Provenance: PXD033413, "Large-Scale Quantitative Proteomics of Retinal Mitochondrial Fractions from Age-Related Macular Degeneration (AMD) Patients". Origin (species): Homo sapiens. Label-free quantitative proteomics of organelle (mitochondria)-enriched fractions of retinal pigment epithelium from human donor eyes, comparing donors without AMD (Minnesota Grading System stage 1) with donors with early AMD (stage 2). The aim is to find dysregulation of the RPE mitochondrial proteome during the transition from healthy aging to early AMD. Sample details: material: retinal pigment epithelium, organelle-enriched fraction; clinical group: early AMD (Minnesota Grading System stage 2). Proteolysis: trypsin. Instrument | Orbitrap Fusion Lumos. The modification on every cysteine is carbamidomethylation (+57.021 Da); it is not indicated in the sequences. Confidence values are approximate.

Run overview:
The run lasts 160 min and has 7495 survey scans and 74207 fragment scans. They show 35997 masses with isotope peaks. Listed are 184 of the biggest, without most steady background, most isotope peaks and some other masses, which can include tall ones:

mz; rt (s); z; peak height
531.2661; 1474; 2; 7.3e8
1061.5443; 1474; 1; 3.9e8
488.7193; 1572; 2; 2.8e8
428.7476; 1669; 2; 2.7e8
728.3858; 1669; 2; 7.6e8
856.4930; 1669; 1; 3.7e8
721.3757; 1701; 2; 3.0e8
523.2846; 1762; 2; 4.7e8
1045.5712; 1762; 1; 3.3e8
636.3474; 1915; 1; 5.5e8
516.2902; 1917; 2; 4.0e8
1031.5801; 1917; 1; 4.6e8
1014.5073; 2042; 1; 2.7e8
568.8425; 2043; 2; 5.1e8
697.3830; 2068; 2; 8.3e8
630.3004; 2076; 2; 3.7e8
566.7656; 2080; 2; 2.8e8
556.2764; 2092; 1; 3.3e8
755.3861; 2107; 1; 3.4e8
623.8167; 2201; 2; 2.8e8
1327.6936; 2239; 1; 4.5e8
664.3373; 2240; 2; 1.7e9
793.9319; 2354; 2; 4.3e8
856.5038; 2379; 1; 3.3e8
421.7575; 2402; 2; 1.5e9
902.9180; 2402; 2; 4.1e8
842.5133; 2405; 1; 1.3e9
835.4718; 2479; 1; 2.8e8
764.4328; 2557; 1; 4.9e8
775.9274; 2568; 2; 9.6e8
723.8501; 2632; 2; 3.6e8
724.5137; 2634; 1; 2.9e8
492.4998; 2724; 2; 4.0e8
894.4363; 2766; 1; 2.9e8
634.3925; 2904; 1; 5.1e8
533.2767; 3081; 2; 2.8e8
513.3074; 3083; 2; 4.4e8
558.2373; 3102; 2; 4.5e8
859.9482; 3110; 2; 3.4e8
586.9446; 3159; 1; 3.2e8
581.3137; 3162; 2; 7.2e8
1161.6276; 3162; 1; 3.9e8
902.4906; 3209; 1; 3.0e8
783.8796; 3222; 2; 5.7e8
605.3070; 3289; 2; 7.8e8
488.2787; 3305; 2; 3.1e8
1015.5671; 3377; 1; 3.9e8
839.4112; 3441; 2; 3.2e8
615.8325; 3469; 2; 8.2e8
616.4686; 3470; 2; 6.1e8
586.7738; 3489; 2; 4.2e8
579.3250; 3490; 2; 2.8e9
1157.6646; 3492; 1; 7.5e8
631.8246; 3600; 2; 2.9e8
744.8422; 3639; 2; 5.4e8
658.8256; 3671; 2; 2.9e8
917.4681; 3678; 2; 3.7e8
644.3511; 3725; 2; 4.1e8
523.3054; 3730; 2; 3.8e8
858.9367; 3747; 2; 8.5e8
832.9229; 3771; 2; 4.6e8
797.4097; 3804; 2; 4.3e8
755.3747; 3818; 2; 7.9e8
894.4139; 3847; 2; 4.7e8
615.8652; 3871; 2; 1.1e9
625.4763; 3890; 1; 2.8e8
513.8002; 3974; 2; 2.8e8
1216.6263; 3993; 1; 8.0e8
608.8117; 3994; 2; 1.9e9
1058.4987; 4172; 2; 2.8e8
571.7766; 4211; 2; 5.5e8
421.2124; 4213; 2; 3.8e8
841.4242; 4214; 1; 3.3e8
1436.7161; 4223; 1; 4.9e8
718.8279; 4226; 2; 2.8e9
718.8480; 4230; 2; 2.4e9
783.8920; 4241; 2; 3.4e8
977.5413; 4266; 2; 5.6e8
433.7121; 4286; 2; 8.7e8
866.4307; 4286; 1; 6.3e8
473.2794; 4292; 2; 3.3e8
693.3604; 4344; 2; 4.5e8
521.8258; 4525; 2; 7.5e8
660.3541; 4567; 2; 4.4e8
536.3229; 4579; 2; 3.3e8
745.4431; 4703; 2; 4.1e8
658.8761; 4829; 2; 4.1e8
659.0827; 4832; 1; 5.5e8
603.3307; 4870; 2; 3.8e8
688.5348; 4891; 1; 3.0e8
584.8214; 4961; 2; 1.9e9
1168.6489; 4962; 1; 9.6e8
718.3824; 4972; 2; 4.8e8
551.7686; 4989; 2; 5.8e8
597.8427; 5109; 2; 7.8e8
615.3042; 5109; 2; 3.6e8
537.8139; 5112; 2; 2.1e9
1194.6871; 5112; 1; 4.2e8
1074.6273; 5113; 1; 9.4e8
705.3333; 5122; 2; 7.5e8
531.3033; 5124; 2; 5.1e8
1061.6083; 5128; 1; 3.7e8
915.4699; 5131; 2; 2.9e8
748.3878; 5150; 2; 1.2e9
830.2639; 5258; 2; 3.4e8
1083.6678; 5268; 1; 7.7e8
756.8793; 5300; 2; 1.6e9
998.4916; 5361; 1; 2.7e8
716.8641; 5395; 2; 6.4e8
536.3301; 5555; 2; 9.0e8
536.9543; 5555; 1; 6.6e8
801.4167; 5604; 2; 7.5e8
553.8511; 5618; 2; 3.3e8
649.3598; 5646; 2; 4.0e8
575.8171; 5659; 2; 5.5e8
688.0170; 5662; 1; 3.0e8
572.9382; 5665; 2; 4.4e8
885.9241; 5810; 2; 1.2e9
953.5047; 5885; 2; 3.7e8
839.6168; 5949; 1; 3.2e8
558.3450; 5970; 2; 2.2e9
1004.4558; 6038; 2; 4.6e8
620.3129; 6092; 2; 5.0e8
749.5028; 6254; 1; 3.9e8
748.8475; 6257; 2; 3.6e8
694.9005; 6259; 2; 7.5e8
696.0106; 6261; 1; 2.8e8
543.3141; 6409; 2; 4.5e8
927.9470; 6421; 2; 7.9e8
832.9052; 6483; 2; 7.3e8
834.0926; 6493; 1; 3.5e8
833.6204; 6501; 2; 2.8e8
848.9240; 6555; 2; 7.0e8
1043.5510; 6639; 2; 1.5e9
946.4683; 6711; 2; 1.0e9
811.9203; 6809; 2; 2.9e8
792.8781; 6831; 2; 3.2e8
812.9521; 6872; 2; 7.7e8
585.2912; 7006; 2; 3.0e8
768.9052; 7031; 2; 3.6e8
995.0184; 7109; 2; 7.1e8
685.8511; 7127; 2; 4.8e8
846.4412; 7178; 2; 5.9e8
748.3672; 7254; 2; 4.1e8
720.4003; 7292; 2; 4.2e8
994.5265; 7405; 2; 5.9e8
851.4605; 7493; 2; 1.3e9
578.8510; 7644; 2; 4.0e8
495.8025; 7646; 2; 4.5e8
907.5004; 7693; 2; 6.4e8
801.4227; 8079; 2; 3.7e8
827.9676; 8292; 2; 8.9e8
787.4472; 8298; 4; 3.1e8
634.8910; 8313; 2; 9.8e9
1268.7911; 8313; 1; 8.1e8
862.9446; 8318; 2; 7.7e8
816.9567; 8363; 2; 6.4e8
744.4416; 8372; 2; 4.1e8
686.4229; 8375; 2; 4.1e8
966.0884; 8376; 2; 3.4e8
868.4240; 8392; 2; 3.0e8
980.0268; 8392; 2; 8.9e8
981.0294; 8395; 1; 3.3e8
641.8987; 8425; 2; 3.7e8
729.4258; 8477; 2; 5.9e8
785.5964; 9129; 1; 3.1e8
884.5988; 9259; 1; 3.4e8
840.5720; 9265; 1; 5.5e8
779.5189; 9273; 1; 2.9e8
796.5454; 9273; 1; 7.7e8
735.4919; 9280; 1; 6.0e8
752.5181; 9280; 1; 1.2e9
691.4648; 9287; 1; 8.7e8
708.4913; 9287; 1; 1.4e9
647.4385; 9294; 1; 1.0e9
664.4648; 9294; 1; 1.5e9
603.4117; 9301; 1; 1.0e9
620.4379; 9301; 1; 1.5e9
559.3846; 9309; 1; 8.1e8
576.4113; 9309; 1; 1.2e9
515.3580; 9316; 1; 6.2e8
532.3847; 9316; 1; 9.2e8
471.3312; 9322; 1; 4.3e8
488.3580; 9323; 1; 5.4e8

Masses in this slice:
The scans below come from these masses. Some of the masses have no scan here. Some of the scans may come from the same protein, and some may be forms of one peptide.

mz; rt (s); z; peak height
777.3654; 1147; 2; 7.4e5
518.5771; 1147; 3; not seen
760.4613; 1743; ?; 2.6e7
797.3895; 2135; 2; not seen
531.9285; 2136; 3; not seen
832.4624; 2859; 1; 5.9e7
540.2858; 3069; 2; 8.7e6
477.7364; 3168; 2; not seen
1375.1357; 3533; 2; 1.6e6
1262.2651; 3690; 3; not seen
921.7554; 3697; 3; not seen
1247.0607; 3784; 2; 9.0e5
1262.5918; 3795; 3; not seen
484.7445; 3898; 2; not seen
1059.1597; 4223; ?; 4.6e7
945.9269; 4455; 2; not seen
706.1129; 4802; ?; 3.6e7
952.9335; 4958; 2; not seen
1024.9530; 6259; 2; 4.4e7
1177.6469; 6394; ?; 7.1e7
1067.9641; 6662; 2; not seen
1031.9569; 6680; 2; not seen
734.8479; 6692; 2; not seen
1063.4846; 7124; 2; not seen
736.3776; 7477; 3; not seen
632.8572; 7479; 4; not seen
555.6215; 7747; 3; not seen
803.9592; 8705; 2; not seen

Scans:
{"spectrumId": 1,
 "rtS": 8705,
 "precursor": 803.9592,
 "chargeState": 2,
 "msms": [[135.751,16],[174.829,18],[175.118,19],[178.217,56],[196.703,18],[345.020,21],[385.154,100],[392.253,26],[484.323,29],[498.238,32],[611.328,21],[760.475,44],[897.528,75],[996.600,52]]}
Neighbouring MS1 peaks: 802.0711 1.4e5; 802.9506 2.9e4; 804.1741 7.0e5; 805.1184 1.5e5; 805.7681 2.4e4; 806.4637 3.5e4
Possible sequences: {"CLQ[-17.0265]LIVHYIPVIR": 0.75}
Fragment matches:
ion	m/z
b3	385.154
y7	897.528
y8	996.600
y6	760.475
b4	498.238
y4	484.323
b5	611.328
y1	175.118

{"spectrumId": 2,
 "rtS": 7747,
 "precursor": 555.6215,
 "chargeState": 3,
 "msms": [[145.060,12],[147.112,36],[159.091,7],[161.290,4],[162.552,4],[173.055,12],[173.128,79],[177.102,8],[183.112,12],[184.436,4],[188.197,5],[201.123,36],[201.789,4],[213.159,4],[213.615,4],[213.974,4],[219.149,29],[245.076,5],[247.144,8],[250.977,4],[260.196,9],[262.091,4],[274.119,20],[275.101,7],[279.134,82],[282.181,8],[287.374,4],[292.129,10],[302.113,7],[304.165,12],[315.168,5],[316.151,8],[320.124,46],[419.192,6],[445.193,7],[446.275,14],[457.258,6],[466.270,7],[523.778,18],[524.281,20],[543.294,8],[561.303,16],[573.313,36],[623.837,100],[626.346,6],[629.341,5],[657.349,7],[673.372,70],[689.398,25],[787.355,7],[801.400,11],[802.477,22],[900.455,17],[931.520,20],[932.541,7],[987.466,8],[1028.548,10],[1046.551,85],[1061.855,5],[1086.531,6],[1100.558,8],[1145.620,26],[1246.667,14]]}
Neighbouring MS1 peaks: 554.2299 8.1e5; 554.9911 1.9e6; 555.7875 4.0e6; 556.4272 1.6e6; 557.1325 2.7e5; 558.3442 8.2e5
Possible sequences: {"DGFVTVDELKDWIK": 0.99}
Fragment matches:
ion	m/z
y10(2+)	623.837
y8	1046.551
internal VT-CO	173.128
y11(2+)	673.372
b3	320.124
y1	147.112
internal VT	201.123
y9(2+)	573.313
internal FV-CO	219.149
y9	1145.620
y5	689.398
y6	802.477
y7	931.520
y8(2+) iso1	524.281
y8(2+)	523.778
y4	561.303
y3	446.275
y10	1246.667
internal GFV	304.165
internal VT-H2O	183.112
a2	145.060
b2	173.055
y8-H2O	1028.548
a3	292.129
y2	260.196
internal FV	247.144
y4-H2O	543.294
internal TVD	316.151
y7(2+)	466.270
Imm-W	159.091
internal TVDE	445.193
b3-H2O	302.113
y7-H2O(2+)	457.258
b4	419.192
internal DE	245.076

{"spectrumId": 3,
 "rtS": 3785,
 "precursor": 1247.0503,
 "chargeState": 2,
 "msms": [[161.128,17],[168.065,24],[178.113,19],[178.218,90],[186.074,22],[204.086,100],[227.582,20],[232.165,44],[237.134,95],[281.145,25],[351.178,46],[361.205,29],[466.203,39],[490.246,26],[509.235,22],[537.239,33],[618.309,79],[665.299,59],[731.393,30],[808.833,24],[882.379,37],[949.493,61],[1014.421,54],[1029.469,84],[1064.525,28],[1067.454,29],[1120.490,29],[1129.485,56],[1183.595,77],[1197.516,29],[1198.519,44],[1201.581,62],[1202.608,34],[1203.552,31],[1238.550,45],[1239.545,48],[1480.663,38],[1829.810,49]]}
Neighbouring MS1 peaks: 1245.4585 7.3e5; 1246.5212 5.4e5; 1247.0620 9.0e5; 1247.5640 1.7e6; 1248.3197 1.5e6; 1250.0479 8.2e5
Possible sequences: unidentified

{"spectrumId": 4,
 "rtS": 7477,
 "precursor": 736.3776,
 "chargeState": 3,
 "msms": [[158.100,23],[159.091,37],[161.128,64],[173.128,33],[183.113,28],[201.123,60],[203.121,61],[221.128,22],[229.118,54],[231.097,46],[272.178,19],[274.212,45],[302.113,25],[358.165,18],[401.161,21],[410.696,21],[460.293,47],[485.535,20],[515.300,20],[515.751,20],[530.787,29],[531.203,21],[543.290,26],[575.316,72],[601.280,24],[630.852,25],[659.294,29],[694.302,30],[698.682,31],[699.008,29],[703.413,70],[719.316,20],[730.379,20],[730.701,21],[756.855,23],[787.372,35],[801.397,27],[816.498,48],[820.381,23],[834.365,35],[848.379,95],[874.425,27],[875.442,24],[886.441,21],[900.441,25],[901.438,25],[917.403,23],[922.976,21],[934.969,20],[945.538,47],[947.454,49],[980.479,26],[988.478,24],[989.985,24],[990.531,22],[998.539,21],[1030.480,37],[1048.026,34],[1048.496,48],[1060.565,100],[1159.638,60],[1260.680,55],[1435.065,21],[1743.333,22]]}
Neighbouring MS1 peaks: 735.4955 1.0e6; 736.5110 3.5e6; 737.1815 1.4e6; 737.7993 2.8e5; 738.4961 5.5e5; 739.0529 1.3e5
Possible sequences: unassigned

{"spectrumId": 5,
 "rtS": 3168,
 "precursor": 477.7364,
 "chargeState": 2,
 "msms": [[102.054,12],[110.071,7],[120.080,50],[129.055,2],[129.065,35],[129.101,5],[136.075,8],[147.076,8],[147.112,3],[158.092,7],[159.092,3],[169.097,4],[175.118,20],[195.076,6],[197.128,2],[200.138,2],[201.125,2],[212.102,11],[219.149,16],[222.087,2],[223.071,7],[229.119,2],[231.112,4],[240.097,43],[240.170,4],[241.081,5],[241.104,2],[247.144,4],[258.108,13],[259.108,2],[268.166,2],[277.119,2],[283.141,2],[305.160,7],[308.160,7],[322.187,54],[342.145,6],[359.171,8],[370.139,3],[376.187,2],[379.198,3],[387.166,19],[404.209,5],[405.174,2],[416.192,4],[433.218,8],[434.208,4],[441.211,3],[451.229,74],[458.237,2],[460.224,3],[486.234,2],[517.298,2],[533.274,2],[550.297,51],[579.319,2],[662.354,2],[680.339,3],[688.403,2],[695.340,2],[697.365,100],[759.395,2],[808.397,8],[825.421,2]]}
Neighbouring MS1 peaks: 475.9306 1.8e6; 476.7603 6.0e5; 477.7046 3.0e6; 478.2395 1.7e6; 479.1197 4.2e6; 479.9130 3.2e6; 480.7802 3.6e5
Possible sequences: {"EQFVEFR": 0.99}
Fragment matches:
ion	m/z
y5	697.365
y3	451.229
y2	322.187
y4	550.297
Imm-F	120.080
b2-H2O	240.097
y1	175.118
b3-H2O	387.166
internal FV-CO	219.149
b2	258.108
a1	102.054
y6-NH3	808.397
y3-H2O	433.218
y2-NH3	305.160
y1-NH3	158.092
b2-NH3	241.081
y6-H2O(2+)	404.209
internal FV	247.144
y5-NH3	680.339
internal FVE	376.187
internal VE	229.119
y4-NH3	533.274
y6	825.421
b4-H2O	486.234
internal EF-H2O	259.108
internal EF	277.119
internal VE-CO	201.125
b3	405.174

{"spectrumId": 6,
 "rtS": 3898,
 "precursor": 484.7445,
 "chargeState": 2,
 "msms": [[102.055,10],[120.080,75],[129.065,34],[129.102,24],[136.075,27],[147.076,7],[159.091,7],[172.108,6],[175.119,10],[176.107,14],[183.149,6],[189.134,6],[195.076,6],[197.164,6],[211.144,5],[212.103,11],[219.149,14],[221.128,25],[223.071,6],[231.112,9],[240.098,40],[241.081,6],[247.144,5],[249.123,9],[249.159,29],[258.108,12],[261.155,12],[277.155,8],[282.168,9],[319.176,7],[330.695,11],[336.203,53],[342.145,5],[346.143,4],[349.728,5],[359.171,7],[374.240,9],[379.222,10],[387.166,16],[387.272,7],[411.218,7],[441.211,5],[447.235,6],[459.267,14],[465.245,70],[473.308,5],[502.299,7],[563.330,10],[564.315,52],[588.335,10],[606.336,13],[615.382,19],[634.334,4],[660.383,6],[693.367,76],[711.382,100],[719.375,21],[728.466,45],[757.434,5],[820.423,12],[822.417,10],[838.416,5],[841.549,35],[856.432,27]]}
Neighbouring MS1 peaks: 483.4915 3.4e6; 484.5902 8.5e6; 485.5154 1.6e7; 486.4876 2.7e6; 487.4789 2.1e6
Relative to scan 5, the neutral mass is about 14.02 Da heavier. Recurring here: that scan's b2. Shifted by that mass: that scan's y1 to 189.134, y2 to 336.203, y3 to 465.245, y4 to 564.315, y5 to 711.382.
Possible sequences: {"EQFVEFR[+14.0157]": 0.90}
Fragment matches:
ion	m/z
y5	711.382
y5-H2O	693.367
Imm-F	120.080
y3	465.245
y2	336.203
y4	564.315
b2-H2O	240.098
b3-H2O	387.166
internal FV-CO	219.149
b2	258.108
a1	102.055
y6-NH3	822.417
y2-NH3	319.176
y6-H2O(2+)	411.218
y1-NH3	172.108
y3-H2O	447.235
b2-NH3	241.081
y1	189.134
internal FV	247.144

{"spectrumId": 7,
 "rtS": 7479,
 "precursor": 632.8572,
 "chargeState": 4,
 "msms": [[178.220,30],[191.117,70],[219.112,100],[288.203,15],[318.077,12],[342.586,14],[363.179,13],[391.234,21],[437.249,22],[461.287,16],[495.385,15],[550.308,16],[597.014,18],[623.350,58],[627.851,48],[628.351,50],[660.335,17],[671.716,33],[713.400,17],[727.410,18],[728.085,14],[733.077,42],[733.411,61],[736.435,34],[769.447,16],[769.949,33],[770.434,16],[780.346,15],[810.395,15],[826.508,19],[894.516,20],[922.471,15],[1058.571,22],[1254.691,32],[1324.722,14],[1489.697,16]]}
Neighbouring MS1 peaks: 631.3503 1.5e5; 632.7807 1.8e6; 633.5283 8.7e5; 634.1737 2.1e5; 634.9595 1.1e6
Possible sequences: {"FALPSPQHILGLPVGQHIYLSAR[+14.0157]": 0.85}
Fragment matches:
ion	m/z
b2	219.112
a2	191.117
y20(3+) iso1	733.411
y5	623.350
precursor-H2O(4+)	628.351
y11(2+)	627.851
y20(3+)	733.077
y6	736.435
y18(3+)	671.716
y11	1254.691
y7(2+)	437.249
y9	1058.571
y16(2+)	894.516
b14-NH3(2+)	727.410
y14(2+)	769.447
internal PQH	363.179

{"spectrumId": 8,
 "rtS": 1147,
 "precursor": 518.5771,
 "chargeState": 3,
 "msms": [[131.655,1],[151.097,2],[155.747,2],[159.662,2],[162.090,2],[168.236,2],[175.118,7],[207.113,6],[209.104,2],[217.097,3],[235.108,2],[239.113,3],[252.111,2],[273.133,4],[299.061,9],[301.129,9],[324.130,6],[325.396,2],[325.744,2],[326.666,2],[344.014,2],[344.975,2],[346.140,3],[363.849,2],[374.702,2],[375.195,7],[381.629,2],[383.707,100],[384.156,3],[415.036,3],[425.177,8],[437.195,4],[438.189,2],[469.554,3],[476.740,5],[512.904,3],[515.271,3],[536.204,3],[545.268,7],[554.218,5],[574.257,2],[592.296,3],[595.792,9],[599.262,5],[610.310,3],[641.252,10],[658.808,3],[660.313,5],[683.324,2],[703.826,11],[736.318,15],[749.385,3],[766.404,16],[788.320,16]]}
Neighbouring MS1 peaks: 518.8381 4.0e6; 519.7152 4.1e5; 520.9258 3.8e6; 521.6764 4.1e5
Possible sequences: {"FSETHADPHNSRR": 0.99}
Fragment matches:
ion	m/z
y6(2+)	383.707
b7	788.320
y6	766.404
y12(2+)	703.826
y10(2+)	595.792
internal THAD	425.177
y6-NH3(2+)	375.195
y9(2+)	545.268
y1	175.118
internal HAD	324.130
a2	207.113
y8(2+)	476.740
y11(2+)	660.313
b2-H2O	217.097
y12(3+)	469.554
b3-H2O	346.140
internal PHNSR	592.296
y6-NH3	749.385
precursor-NH3(3+)	512.904
internal TH	239.113
y4-NH3	515.271
y6-H2O(2+)	374.702
b2	235.108
y5-NH3(2+)	326.666
internal HN	252.111
internal HA	209.104

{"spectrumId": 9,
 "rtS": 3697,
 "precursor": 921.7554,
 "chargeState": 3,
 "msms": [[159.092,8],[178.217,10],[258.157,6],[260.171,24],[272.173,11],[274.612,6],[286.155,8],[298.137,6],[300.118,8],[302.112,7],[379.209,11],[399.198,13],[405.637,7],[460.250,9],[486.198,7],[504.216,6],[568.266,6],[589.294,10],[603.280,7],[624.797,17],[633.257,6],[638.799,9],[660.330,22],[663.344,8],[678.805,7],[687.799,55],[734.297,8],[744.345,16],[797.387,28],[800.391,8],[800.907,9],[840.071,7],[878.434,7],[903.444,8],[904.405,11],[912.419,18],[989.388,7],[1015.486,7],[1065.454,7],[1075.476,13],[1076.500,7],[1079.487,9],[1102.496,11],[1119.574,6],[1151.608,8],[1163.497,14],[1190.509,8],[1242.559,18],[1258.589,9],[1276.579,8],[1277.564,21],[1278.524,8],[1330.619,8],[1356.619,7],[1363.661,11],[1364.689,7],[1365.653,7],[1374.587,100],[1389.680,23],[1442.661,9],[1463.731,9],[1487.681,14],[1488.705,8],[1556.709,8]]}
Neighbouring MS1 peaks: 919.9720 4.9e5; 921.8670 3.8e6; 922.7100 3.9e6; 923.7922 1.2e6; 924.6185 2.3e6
Possible sequences: {"MDKEETKDWILPSDYDHAEAEAR[+14.0157]": 0.75, "MDKEETKDWILPSDYDHAEAE[+14.0157]AR": 0.15}
Same sequence; the site is what is uncertain.
Fragment matches for the leading candidate:
ion	m/z
y12	1374.587
y12(2+)	687.799
y7	797.387
y2	260.171
b11	1389.680
y6	660.330
y8	912.419
y13(2+)	744.345
y13	1487.681
b9	1163.497
y9	1075.476
y7(2+)	399.198
y5	589.294
b18-NH3(2+)	1079.487
b10(2+)	638.799
b10-H2O	1258.589
y4	460.250
b10	1276.579
internal PSD	300.118
y10	1190.509
Imm-W	159.092
b13-NH3	1556.709
b6	734.297
internal DW	302.112
y17(2+)	1015.486
b4-H2O	486.198
y12-H2O(2+)	678.805
b5	633.257
b4	504.216

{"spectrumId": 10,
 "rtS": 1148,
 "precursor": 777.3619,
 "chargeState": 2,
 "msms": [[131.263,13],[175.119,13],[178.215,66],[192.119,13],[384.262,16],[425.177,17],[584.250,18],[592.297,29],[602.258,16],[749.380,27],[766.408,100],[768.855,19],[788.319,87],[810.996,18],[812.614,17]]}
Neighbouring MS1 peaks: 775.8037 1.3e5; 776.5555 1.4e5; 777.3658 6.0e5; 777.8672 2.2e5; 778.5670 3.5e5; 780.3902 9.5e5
The same neutral mass as scan 8, in a different charge state and at about the same time. Recurring here: that scan's b7, y1 and y6.
Possible sequences: {"FSETHADPHNSRR": 0.90}
Fragment matches:
ion	m/z
y6	766.408
b7	788.319
internal PHNSR	592.297
y6-NH3	749.380
precursor-NH3(2+)	768.855
b5-H2O	584.250
internal THAD	425.177
b5	602.258
y1	175.119

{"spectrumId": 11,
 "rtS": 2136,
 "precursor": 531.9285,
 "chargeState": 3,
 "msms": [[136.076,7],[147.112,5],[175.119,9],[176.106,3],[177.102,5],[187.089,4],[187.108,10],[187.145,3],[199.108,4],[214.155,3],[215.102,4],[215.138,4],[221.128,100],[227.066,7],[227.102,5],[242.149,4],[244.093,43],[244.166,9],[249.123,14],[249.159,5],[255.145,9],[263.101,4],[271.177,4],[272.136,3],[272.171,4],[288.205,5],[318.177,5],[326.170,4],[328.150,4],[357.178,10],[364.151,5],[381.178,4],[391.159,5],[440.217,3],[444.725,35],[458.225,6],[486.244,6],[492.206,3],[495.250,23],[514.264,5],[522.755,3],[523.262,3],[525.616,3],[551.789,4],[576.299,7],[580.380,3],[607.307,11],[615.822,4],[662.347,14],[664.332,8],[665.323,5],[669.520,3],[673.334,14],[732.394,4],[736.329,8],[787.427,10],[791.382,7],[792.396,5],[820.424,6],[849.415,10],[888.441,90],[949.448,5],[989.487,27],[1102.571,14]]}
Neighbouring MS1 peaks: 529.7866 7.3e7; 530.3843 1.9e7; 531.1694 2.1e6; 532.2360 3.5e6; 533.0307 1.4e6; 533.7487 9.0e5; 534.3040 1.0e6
Possible sequences: {"TFDQLTPEESKE[+14.0157]R": 0.85}
Fragment matches:
ion	m/z
a2	221.128
y7	888.441
internal DQ	244.093
y7(2+)	444.725
y8	989.487
y8(2+)	495.250
b2	249.123
y9	1102.571
y11(2+)	673.334
y5	662.347
y10-NH3(2+)	607.307
internal DQL	357.178
y1	175.119
y11-H2O(2+)	664.332
y6	791.382
y8-H2O(2+)	486.244
internal DQLT	458.225
internal PE	227.102
internal FDQ	391.159
y2	318.177
b3	364.151
internal LT	215.138
y9(2+)	551.789
internal QL	242.149
y10(2+)	615.822
internal FD	263.101
internal TPE	328.150
internal TP	199.108
b4	492.206
internal QL-CO	214.155
internal LT-CO	187.145

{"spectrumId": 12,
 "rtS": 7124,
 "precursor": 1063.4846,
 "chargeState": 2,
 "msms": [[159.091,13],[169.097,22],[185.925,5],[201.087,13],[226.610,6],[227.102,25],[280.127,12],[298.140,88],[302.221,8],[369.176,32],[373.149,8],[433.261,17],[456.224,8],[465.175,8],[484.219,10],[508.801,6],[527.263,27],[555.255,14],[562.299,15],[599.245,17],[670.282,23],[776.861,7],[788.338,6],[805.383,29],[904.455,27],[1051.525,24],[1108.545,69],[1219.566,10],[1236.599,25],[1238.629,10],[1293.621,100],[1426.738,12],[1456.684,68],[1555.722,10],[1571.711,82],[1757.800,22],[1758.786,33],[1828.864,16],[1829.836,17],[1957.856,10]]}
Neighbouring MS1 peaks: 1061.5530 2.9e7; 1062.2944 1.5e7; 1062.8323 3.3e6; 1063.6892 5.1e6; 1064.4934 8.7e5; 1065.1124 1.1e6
Possible sequences: {"APEAWDYGQGFVNEEMIR[+14.0157]": 0.85}
Fragment matches:
ion	m/z
y11	1293.621
b3	298.140
y13	1571.711
y9	1108.545
y12	1456.684
b4	369.176
y6	805.383
a5	527.263
y7	904.455
internal PE	227.102
y10	1236.599
y8	1051.525
b6	670.282
b2	169.097
y14	1757.800
internal PEAWD	599.245
y3	433.261
y4	562.299
b5	555.255
internal EA	201.087
Imm-W	159.091
b3-H2O	280.127
y16	1957.856
y10-NH3	1219.566
internal PEAW	484.219
y2	302.221
internal WDY	465.175
internal AWD	373.149

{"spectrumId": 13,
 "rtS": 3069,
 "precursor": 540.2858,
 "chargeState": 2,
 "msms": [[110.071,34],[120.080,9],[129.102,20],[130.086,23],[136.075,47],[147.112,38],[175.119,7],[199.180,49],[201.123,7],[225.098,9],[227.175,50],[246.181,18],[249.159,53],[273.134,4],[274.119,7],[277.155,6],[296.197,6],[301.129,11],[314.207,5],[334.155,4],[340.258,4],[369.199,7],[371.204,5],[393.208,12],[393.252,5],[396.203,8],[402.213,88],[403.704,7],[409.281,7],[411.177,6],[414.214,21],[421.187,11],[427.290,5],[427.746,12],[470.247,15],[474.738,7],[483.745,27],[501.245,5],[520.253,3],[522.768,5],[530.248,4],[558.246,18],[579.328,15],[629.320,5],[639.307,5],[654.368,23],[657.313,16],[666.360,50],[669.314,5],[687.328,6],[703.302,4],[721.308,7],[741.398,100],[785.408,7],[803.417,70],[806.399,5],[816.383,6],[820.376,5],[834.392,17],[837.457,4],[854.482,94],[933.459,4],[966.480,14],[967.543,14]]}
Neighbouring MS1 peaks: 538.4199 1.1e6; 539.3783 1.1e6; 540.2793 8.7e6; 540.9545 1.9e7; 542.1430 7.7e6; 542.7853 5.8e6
Possible sequences: {"LYHSWFVK": 0.99}
Fragment matches:
ion	m/z
y6(2+)	402.213
y6	803.417
a2	249.159
y5	666.360
Imm-Y	136.075
y1	147.112
Imm-H	110.071
y7(2+)	483.745
y1-NH3	130.086
b3	414.214
y1-H2O	129.102
internal HSWF	558.246
y2	246.181
b6	834.392
y4	579.328
y7	966.480
y6-H2O(2+)	393.208
internal YH	301.129
internal SWF	421.187
Imm-F	120.080
internal HS	225.098
b3-H2O	396.203
internal SW	274.119
y6-H2O	785.408
y7-H2O(2+)	474.738
internal HSW	411.177
b2	277.155
b6-H2O	816.383
b5	687.328
a6	806.399
b4	501.245
b5-H2O	669.314
y3	393.252
b7	933.459
internal WF	334.155
internal YH-CO	273.134
internal SWFV	520.253
Probably co-isolated: ILISLATGHR, charge 2, m/z 540.83; its peaks: y1 175.119, b2 227.175, b3 340.258, y3 369.199, b4 427.290, y4 470.247, y6 654.368, y7 741.398, y8 854.482

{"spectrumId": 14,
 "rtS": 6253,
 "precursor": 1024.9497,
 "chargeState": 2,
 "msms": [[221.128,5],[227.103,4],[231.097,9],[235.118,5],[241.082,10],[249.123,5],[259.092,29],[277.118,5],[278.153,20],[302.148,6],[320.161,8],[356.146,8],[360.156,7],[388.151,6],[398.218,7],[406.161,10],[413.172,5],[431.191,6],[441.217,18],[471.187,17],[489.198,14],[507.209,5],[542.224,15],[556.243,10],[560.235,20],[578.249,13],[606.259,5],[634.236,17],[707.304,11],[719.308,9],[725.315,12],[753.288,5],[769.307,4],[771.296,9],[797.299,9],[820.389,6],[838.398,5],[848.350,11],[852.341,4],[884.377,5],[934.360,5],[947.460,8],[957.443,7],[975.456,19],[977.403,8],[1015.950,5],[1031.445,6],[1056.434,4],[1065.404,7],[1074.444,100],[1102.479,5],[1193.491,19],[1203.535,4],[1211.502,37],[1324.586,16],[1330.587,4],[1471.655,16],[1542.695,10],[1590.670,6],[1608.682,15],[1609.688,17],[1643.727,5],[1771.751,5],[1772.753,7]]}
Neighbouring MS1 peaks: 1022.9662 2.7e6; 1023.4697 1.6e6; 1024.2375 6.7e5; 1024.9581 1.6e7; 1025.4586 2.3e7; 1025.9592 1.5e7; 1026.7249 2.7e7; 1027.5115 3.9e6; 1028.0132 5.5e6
Possible sequences: {"EEFTAFLHPEEYDYMK": 0.99}
Fragment matches:
ion	m/z
y8	1074.444
y9	1211.502
b2	259.092
y2	278.153
b5-H2O	560.235
b8	975.456
y9-H2O	1193.491
y3	441.217
b13 iso1	1609.688
internal PEEYD	634.236
y10	1324.586
y11	1471.655
b13	1608.682
b4-H2O	489.198
b5	578.249
b6	725.315
y6	848.350
b6-H2O	707.304
b3	406.161
y12	1542.695
b2-H2O	241.082
y4	556.243
internal PEEYDY	797.299
y5	719.308
a2	231.097
internal FTA	320.161
a8	947.460
internal PEE	356.146
internal FLH	398.218
b8-H2O	957.443
b14 iso1	1772.753
b3-H2O	388.151
internal FTA-H2O	302.148
b13-H2O	1590.670
b7-H2O	820.389
internal FT	249.123
y13	1643.727
precursor-H2O(2+)	1015.950
b7	838.398
internal EF	277.118
b4	507.209
internal FT-CO	221.128
b14	1771.751
internal HP	235.118
y9(2+)	606.259
internal PE	227.103
b11	1330.587
y8-H2O	1056.434

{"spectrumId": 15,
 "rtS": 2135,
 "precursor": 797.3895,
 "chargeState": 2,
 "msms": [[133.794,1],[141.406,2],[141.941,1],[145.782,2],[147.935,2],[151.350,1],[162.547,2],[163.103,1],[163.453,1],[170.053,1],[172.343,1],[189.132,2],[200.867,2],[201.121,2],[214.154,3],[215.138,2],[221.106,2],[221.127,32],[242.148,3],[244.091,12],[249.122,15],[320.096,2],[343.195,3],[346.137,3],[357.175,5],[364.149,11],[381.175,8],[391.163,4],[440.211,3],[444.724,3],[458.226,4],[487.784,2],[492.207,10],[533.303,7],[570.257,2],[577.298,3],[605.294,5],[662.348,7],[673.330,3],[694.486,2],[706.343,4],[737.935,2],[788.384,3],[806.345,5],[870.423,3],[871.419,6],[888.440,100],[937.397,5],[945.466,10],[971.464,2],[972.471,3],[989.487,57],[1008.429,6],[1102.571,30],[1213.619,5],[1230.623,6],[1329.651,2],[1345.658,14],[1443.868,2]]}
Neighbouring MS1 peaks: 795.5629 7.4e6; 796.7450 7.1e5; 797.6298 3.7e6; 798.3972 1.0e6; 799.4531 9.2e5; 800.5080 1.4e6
Same neutral mass as scan 11, in a different charge state and at about the same time. A modification may sit on another residue here, which would move the fragments between the two sites. The peaks in common include that scan's b3, b4, y5, y7, y7(2+), y8, y9 and y11(2+).
Possible sequences: {"TFDQLTPEESKER[+14.0157]": 0.70, "TFDQLTPEESKE[+14.0157]R": 0.15}
Same sequence; the site is what is uncertain.
Fragment matches for the leading candidate:
ion	m/z
y7	888.440
y8	989.487
a2	221.127
y9	1102.571
b2	249.122
y11	1345.658
internal DQ	244.091
b3	364.149
b4	492.207
y5	662.348
y4	533.303
y7-NH3	871.419
y10	1230.623
b5	605.294
internal DQL	357.175
internal FDQ	391.163
internal DQLT	458.226
b6	706.343
y11(2+)	673.330
y7(2+)	444.724
a5	577.298
y8-NH3	972.471
internal QL-CO	214.154
y7-H2O	870.423
b3-H2O	346.137
internal QL	242.148
precursor-H2O(2+)	788.384
internal QLT	343.195
y1	189.132
y8-H2O	971.464
internal LT	215.138

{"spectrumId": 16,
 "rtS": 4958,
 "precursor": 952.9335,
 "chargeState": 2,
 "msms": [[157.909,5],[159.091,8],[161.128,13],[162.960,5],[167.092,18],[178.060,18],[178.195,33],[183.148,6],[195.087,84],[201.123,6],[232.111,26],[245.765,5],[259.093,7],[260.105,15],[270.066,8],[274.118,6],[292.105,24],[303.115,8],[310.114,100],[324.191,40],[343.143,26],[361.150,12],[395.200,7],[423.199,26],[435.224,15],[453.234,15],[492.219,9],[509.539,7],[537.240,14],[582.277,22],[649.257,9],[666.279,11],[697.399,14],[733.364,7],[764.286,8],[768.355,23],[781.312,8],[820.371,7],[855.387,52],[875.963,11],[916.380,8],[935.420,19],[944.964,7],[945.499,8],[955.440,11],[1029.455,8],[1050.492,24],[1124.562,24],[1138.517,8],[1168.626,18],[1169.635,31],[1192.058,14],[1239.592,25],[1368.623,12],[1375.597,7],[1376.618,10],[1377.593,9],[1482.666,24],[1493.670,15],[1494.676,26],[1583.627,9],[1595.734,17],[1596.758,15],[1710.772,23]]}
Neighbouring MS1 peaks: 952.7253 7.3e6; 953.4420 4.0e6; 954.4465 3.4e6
Possible sequences: unknown

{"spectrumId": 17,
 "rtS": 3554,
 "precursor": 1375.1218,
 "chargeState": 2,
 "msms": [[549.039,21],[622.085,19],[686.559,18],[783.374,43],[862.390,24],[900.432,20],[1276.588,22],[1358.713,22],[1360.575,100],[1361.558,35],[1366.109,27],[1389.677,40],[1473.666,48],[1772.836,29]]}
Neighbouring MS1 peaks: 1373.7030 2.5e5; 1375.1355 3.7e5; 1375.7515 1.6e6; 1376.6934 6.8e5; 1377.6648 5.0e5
Possible sequences: {"MDKEETKDWILPSDYDHAEAEAR": 0.60}
Fragment matches:
ion	m/z
y12	1360.575
y13	1473.666
y7	783.374
b11	1389.677
y15	1772.836
precursor-H2O(2+)	1366.109
b7	862.390
b10	1276.588

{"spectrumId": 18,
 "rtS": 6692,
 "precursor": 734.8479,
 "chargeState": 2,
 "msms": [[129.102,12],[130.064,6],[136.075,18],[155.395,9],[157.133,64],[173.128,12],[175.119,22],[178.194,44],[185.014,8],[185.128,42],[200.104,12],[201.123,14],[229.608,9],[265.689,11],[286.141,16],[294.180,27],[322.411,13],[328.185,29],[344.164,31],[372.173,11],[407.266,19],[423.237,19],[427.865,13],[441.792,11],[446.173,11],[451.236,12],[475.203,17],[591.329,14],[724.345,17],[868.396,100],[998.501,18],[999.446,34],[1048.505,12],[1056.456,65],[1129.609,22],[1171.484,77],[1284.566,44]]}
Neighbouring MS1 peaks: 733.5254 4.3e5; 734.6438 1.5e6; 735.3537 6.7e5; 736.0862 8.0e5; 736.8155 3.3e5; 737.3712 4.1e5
Possible sequences: {"ALLDGMGSCLFER": 0.99}
Fragment matches:
ion	m/z
y7	868.396
y10	1171.484
y9	1056.456
a2	157.133
y11	1284.566
b2	185.128
y8	999.446
y1	175.119
y5	724.345
internal LDG	286.141

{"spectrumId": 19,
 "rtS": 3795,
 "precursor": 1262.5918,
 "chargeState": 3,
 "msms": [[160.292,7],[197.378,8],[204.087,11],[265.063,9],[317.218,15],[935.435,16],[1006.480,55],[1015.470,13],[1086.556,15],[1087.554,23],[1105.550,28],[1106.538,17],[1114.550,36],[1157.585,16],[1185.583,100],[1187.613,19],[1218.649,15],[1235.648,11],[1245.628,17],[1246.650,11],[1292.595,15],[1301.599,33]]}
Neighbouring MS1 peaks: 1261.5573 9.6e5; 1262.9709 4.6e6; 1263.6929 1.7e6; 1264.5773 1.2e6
Possible sequences: {"STRPGSSDINVAPGEQGPDQEETNTLVANTSNSN[+0.9840]GLK": 0.55}
Fragment matches:
ion	m/z
b12	1185.583
y10	1006.480
b11	1114.550
y11	1105.550
a12	1157.585
y9	935.435
y25-NH3(2+)	1292.595
y3	317.218
a11	1086.556
b10	1015.470

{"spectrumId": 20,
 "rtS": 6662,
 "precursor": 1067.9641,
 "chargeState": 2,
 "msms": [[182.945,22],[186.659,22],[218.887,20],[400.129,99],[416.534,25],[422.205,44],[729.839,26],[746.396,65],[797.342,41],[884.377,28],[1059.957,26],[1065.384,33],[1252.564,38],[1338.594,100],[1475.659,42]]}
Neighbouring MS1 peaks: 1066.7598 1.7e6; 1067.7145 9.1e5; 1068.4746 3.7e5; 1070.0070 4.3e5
Possible sequences: {"[-17.0265]-QQCLFHSMVCDGIIQCR": 0.90}
Fragment matches:
ion	m/z
y11	1338.594
b3	400.129
y6	746.396
y12	1475.659
b6	797.342
b7	884.377

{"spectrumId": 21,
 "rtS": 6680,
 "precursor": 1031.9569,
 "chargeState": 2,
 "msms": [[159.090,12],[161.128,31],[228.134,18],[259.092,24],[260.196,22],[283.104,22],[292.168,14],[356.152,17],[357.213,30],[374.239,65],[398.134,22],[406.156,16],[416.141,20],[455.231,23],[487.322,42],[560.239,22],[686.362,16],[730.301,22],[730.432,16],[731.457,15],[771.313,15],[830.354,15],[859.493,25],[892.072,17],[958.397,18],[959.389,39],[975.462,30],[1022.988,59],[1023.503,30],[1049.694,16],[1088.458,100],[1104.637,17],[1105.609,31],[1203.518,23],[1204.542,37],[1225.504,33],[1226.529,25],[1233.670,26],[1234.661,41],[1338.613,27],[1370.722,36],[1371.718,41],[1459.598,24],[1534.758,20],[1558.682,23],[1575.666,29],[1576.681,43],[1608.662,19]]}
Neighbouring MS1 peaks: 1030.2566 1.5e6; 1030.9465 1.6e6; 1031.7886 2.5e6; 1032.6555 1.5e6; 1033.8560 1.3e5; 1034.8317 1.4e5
Possible sequences: unassigned

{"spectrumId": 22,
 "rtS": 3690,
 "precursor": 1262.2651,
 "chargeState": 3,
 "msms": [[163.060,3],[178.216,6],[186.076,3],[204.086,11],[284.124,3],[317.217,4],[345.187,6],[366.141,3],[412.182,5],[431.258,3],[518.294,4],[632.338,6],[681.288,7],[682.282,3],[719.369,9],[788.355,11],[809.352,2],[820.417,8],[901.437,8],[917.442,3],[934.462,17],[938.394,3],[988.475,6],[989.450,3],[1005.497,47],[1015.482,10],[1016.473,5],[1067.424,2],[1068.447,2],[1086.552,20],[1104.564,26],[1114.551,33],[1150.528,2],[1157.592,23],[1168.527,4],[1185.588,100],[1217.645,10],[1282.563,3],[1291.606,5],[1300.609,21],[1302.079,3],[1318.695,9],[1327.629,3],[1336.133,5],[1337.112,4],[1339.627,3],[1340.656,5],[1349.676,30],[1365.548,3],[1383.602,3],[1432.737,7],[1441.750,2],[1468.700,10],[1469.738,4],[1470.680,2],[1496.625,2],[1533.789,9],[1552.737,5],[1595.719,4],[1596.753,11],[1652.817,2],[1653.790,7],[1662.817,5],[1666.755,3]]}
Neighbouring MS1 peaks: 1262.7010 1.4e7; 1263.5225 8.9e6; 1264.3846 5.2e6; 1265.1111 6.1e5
Possible sequences: {"STRPGSSDINVAPGEQGPDQEETNTLVANTSNSNGLK": 0.99}
Fragment matches:
ion	m/z
b12	1185.588
y10	1005.497
b11	1114.551
y11	1104.564
a12	1157.592
y25(2+)	1300.609
y11-H2O	1086.552
y9	934.462
b16	1596.753
b8	788.355
y12	1217.645
b10	1015.482
b15	1468.700
y15	1533.789
y7	719.369
y13	1318.695
y8	820.417
b9	901.437
y14	1432.737
b17	1653.790
y10-NH3	988.475
b3	345.187
y6	632.338
y25-H2O(2+)	1291.606
y16	1662.817
y26(2+)	1336.133
internal PGEQ	412.182
b23-NH3(2+)	1168.527
y5	518.294
y3	317.217
internal PGE	284.124
y9-NH3	917.442
y4	431.258
y26-NH3(2+)	1327.629
y22-NH3(2+)	1150.528

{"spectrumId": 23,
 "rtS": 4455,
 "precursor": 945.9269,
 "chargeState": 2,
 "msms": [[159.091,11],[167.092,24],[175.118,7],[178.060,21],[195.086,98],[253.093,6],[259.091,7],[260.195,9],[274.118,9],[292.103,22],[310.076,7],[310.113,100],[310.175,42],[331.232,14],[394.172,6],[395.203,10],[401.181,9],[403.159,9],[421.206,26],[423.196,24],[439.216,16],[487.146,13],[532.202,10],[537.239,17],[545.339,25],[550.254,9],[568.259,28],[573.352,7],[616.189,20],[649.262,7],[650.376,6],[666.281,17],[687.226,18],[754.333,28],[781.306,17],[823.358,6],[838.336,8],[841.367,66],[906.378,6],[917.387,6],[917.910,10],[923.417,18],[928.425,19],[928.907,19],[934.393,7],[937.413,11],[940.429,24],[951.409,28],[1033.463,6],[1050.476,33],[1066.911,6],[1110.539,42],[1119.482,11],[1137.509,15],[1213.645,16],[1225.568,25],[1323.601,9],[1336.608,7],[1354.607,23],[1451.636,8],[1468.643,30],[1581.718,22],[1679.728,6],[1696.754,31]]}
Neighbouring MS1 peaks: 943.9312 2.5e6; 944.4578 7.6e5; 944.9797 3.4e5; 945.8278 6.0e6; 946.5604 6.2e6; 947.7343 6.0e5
Possible sequences: {"GHDLNEDGLVSWEEYK": 0.99}
Fragment matches:
ion	m/z
b3	310.113
b2	195.086
y6	841.367
y2	310.175
y9	1110.539
b10	1050.476
y14	1696.754
y12	1468.643
y5	754.333
y4	568.259
b9	951.409
y3-H2O	421.206
y10	1225.568
a2	167.092
b4	423.196
y7	940.429
y11	1354.607
y13	1581.718
b3-H2O	292.103
y7-NH3	923.417
b6	666.281
b5	537.239
b7	781.306
y3	439.216
b11	1137.509
precursor-NH3(2+)	937.413
Imm-W	159.091
internal SWEE	532.202
a4	395.203
internal SW	274.118
internal SWE	403.159
b12	1323.601
b8	838.336
y12-NH3	1451.636
y11-H2O	1336.608
internal EE	259.091
b9-NH3	934.393
y6-H2O	823.358
b10-NH3	1033.463
internal HD	253.093
y14-NH3	1679.728

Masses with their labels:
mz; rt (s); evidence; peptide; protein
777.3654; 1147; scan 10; FSETHADPHNSRR; SCD
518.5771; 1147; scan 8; FSETHADPHNSRR; SCD
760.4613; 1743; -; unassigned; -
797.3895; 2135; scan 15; TFDQLTPEESKER[+14.0157] (site uncertain); CALU
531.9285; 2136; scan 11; TFDQLTPEESKE[+14.0157]R; CALU
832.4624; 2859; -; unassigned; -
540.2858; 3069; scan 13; LYHSWFVK; TMEM245
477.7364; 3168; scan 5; EQFVEFR; CALU
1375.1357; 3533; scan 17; MDKEETKDWILPSDYDHAEAEAR (uncertain); CALU, if the peptide is right
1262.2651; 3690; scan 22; STRPGSSDINVAPGEQGPDQEETNTLVANTSNSNGLK; SLC30A1
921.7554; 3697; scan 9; MDKEETKDWILPSDYDHAEAEAR[+14.0157] (site uncertain); CALU
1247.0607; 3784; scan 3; unassigned; -
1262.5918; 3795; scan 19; STRPGSSDINVAPGEQGPDQEETNTLVANTSNSN[+0.9840]GLK (uncertain); SLC30A1, if the peptide is right
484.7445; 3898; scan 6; EQFVEFR[+14.0157]; CALU
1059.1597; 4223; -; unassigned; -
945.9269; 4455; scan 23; GHDLNEDGLVSWEEYK; CALU
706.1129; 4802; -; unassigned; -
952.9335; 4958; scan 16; unassigned; -
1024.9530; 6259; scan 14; EEFTAFLHPEEYDYMK; CALU
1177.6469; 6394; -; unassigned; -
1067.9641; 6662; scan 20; [-17.0265]-QQCLFHSMVCDGIIQCR; SORL1
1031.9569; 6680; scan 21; unassigned; -
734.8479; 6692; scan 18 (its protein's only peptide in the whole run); ALLDGMGSCLFER; ADAM15 (rests on one peptide)
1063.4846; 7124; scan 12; APEAWDYGQGFVNEEMIR[+14.0157]; CYB5R3
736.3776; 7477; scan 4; unassigned; -
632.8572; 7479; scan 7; FALPSPQHILGLPVGQHIYLSAR[+14.0157]; CYB5R3
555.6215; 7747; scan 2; DGFVTVDELKDWIK; CALU
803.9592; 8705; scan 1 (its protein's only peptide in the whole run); CLQ[-17.0265]LIVHYIPVIR (uncertain); VPS54, if the peptide is right (rests on one peptide)

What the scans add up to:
- Scans 2, 5, 6, 9, 11, 14, 15 and 23: 6 peptides of Calumenin (CALU, O43852). These scans cover residues 60-72, 85-98, 115-130, 174-189, 235-241 and 249-271 of its 315 residues. Scan 17 may belong here too.
- Scans 7 and 12: 2 peptides of NADH-cytochrome b5 reductase 3 (CYB5R3, P00387). These scans cover residues 62-84 and 242-259 of its 301 residues.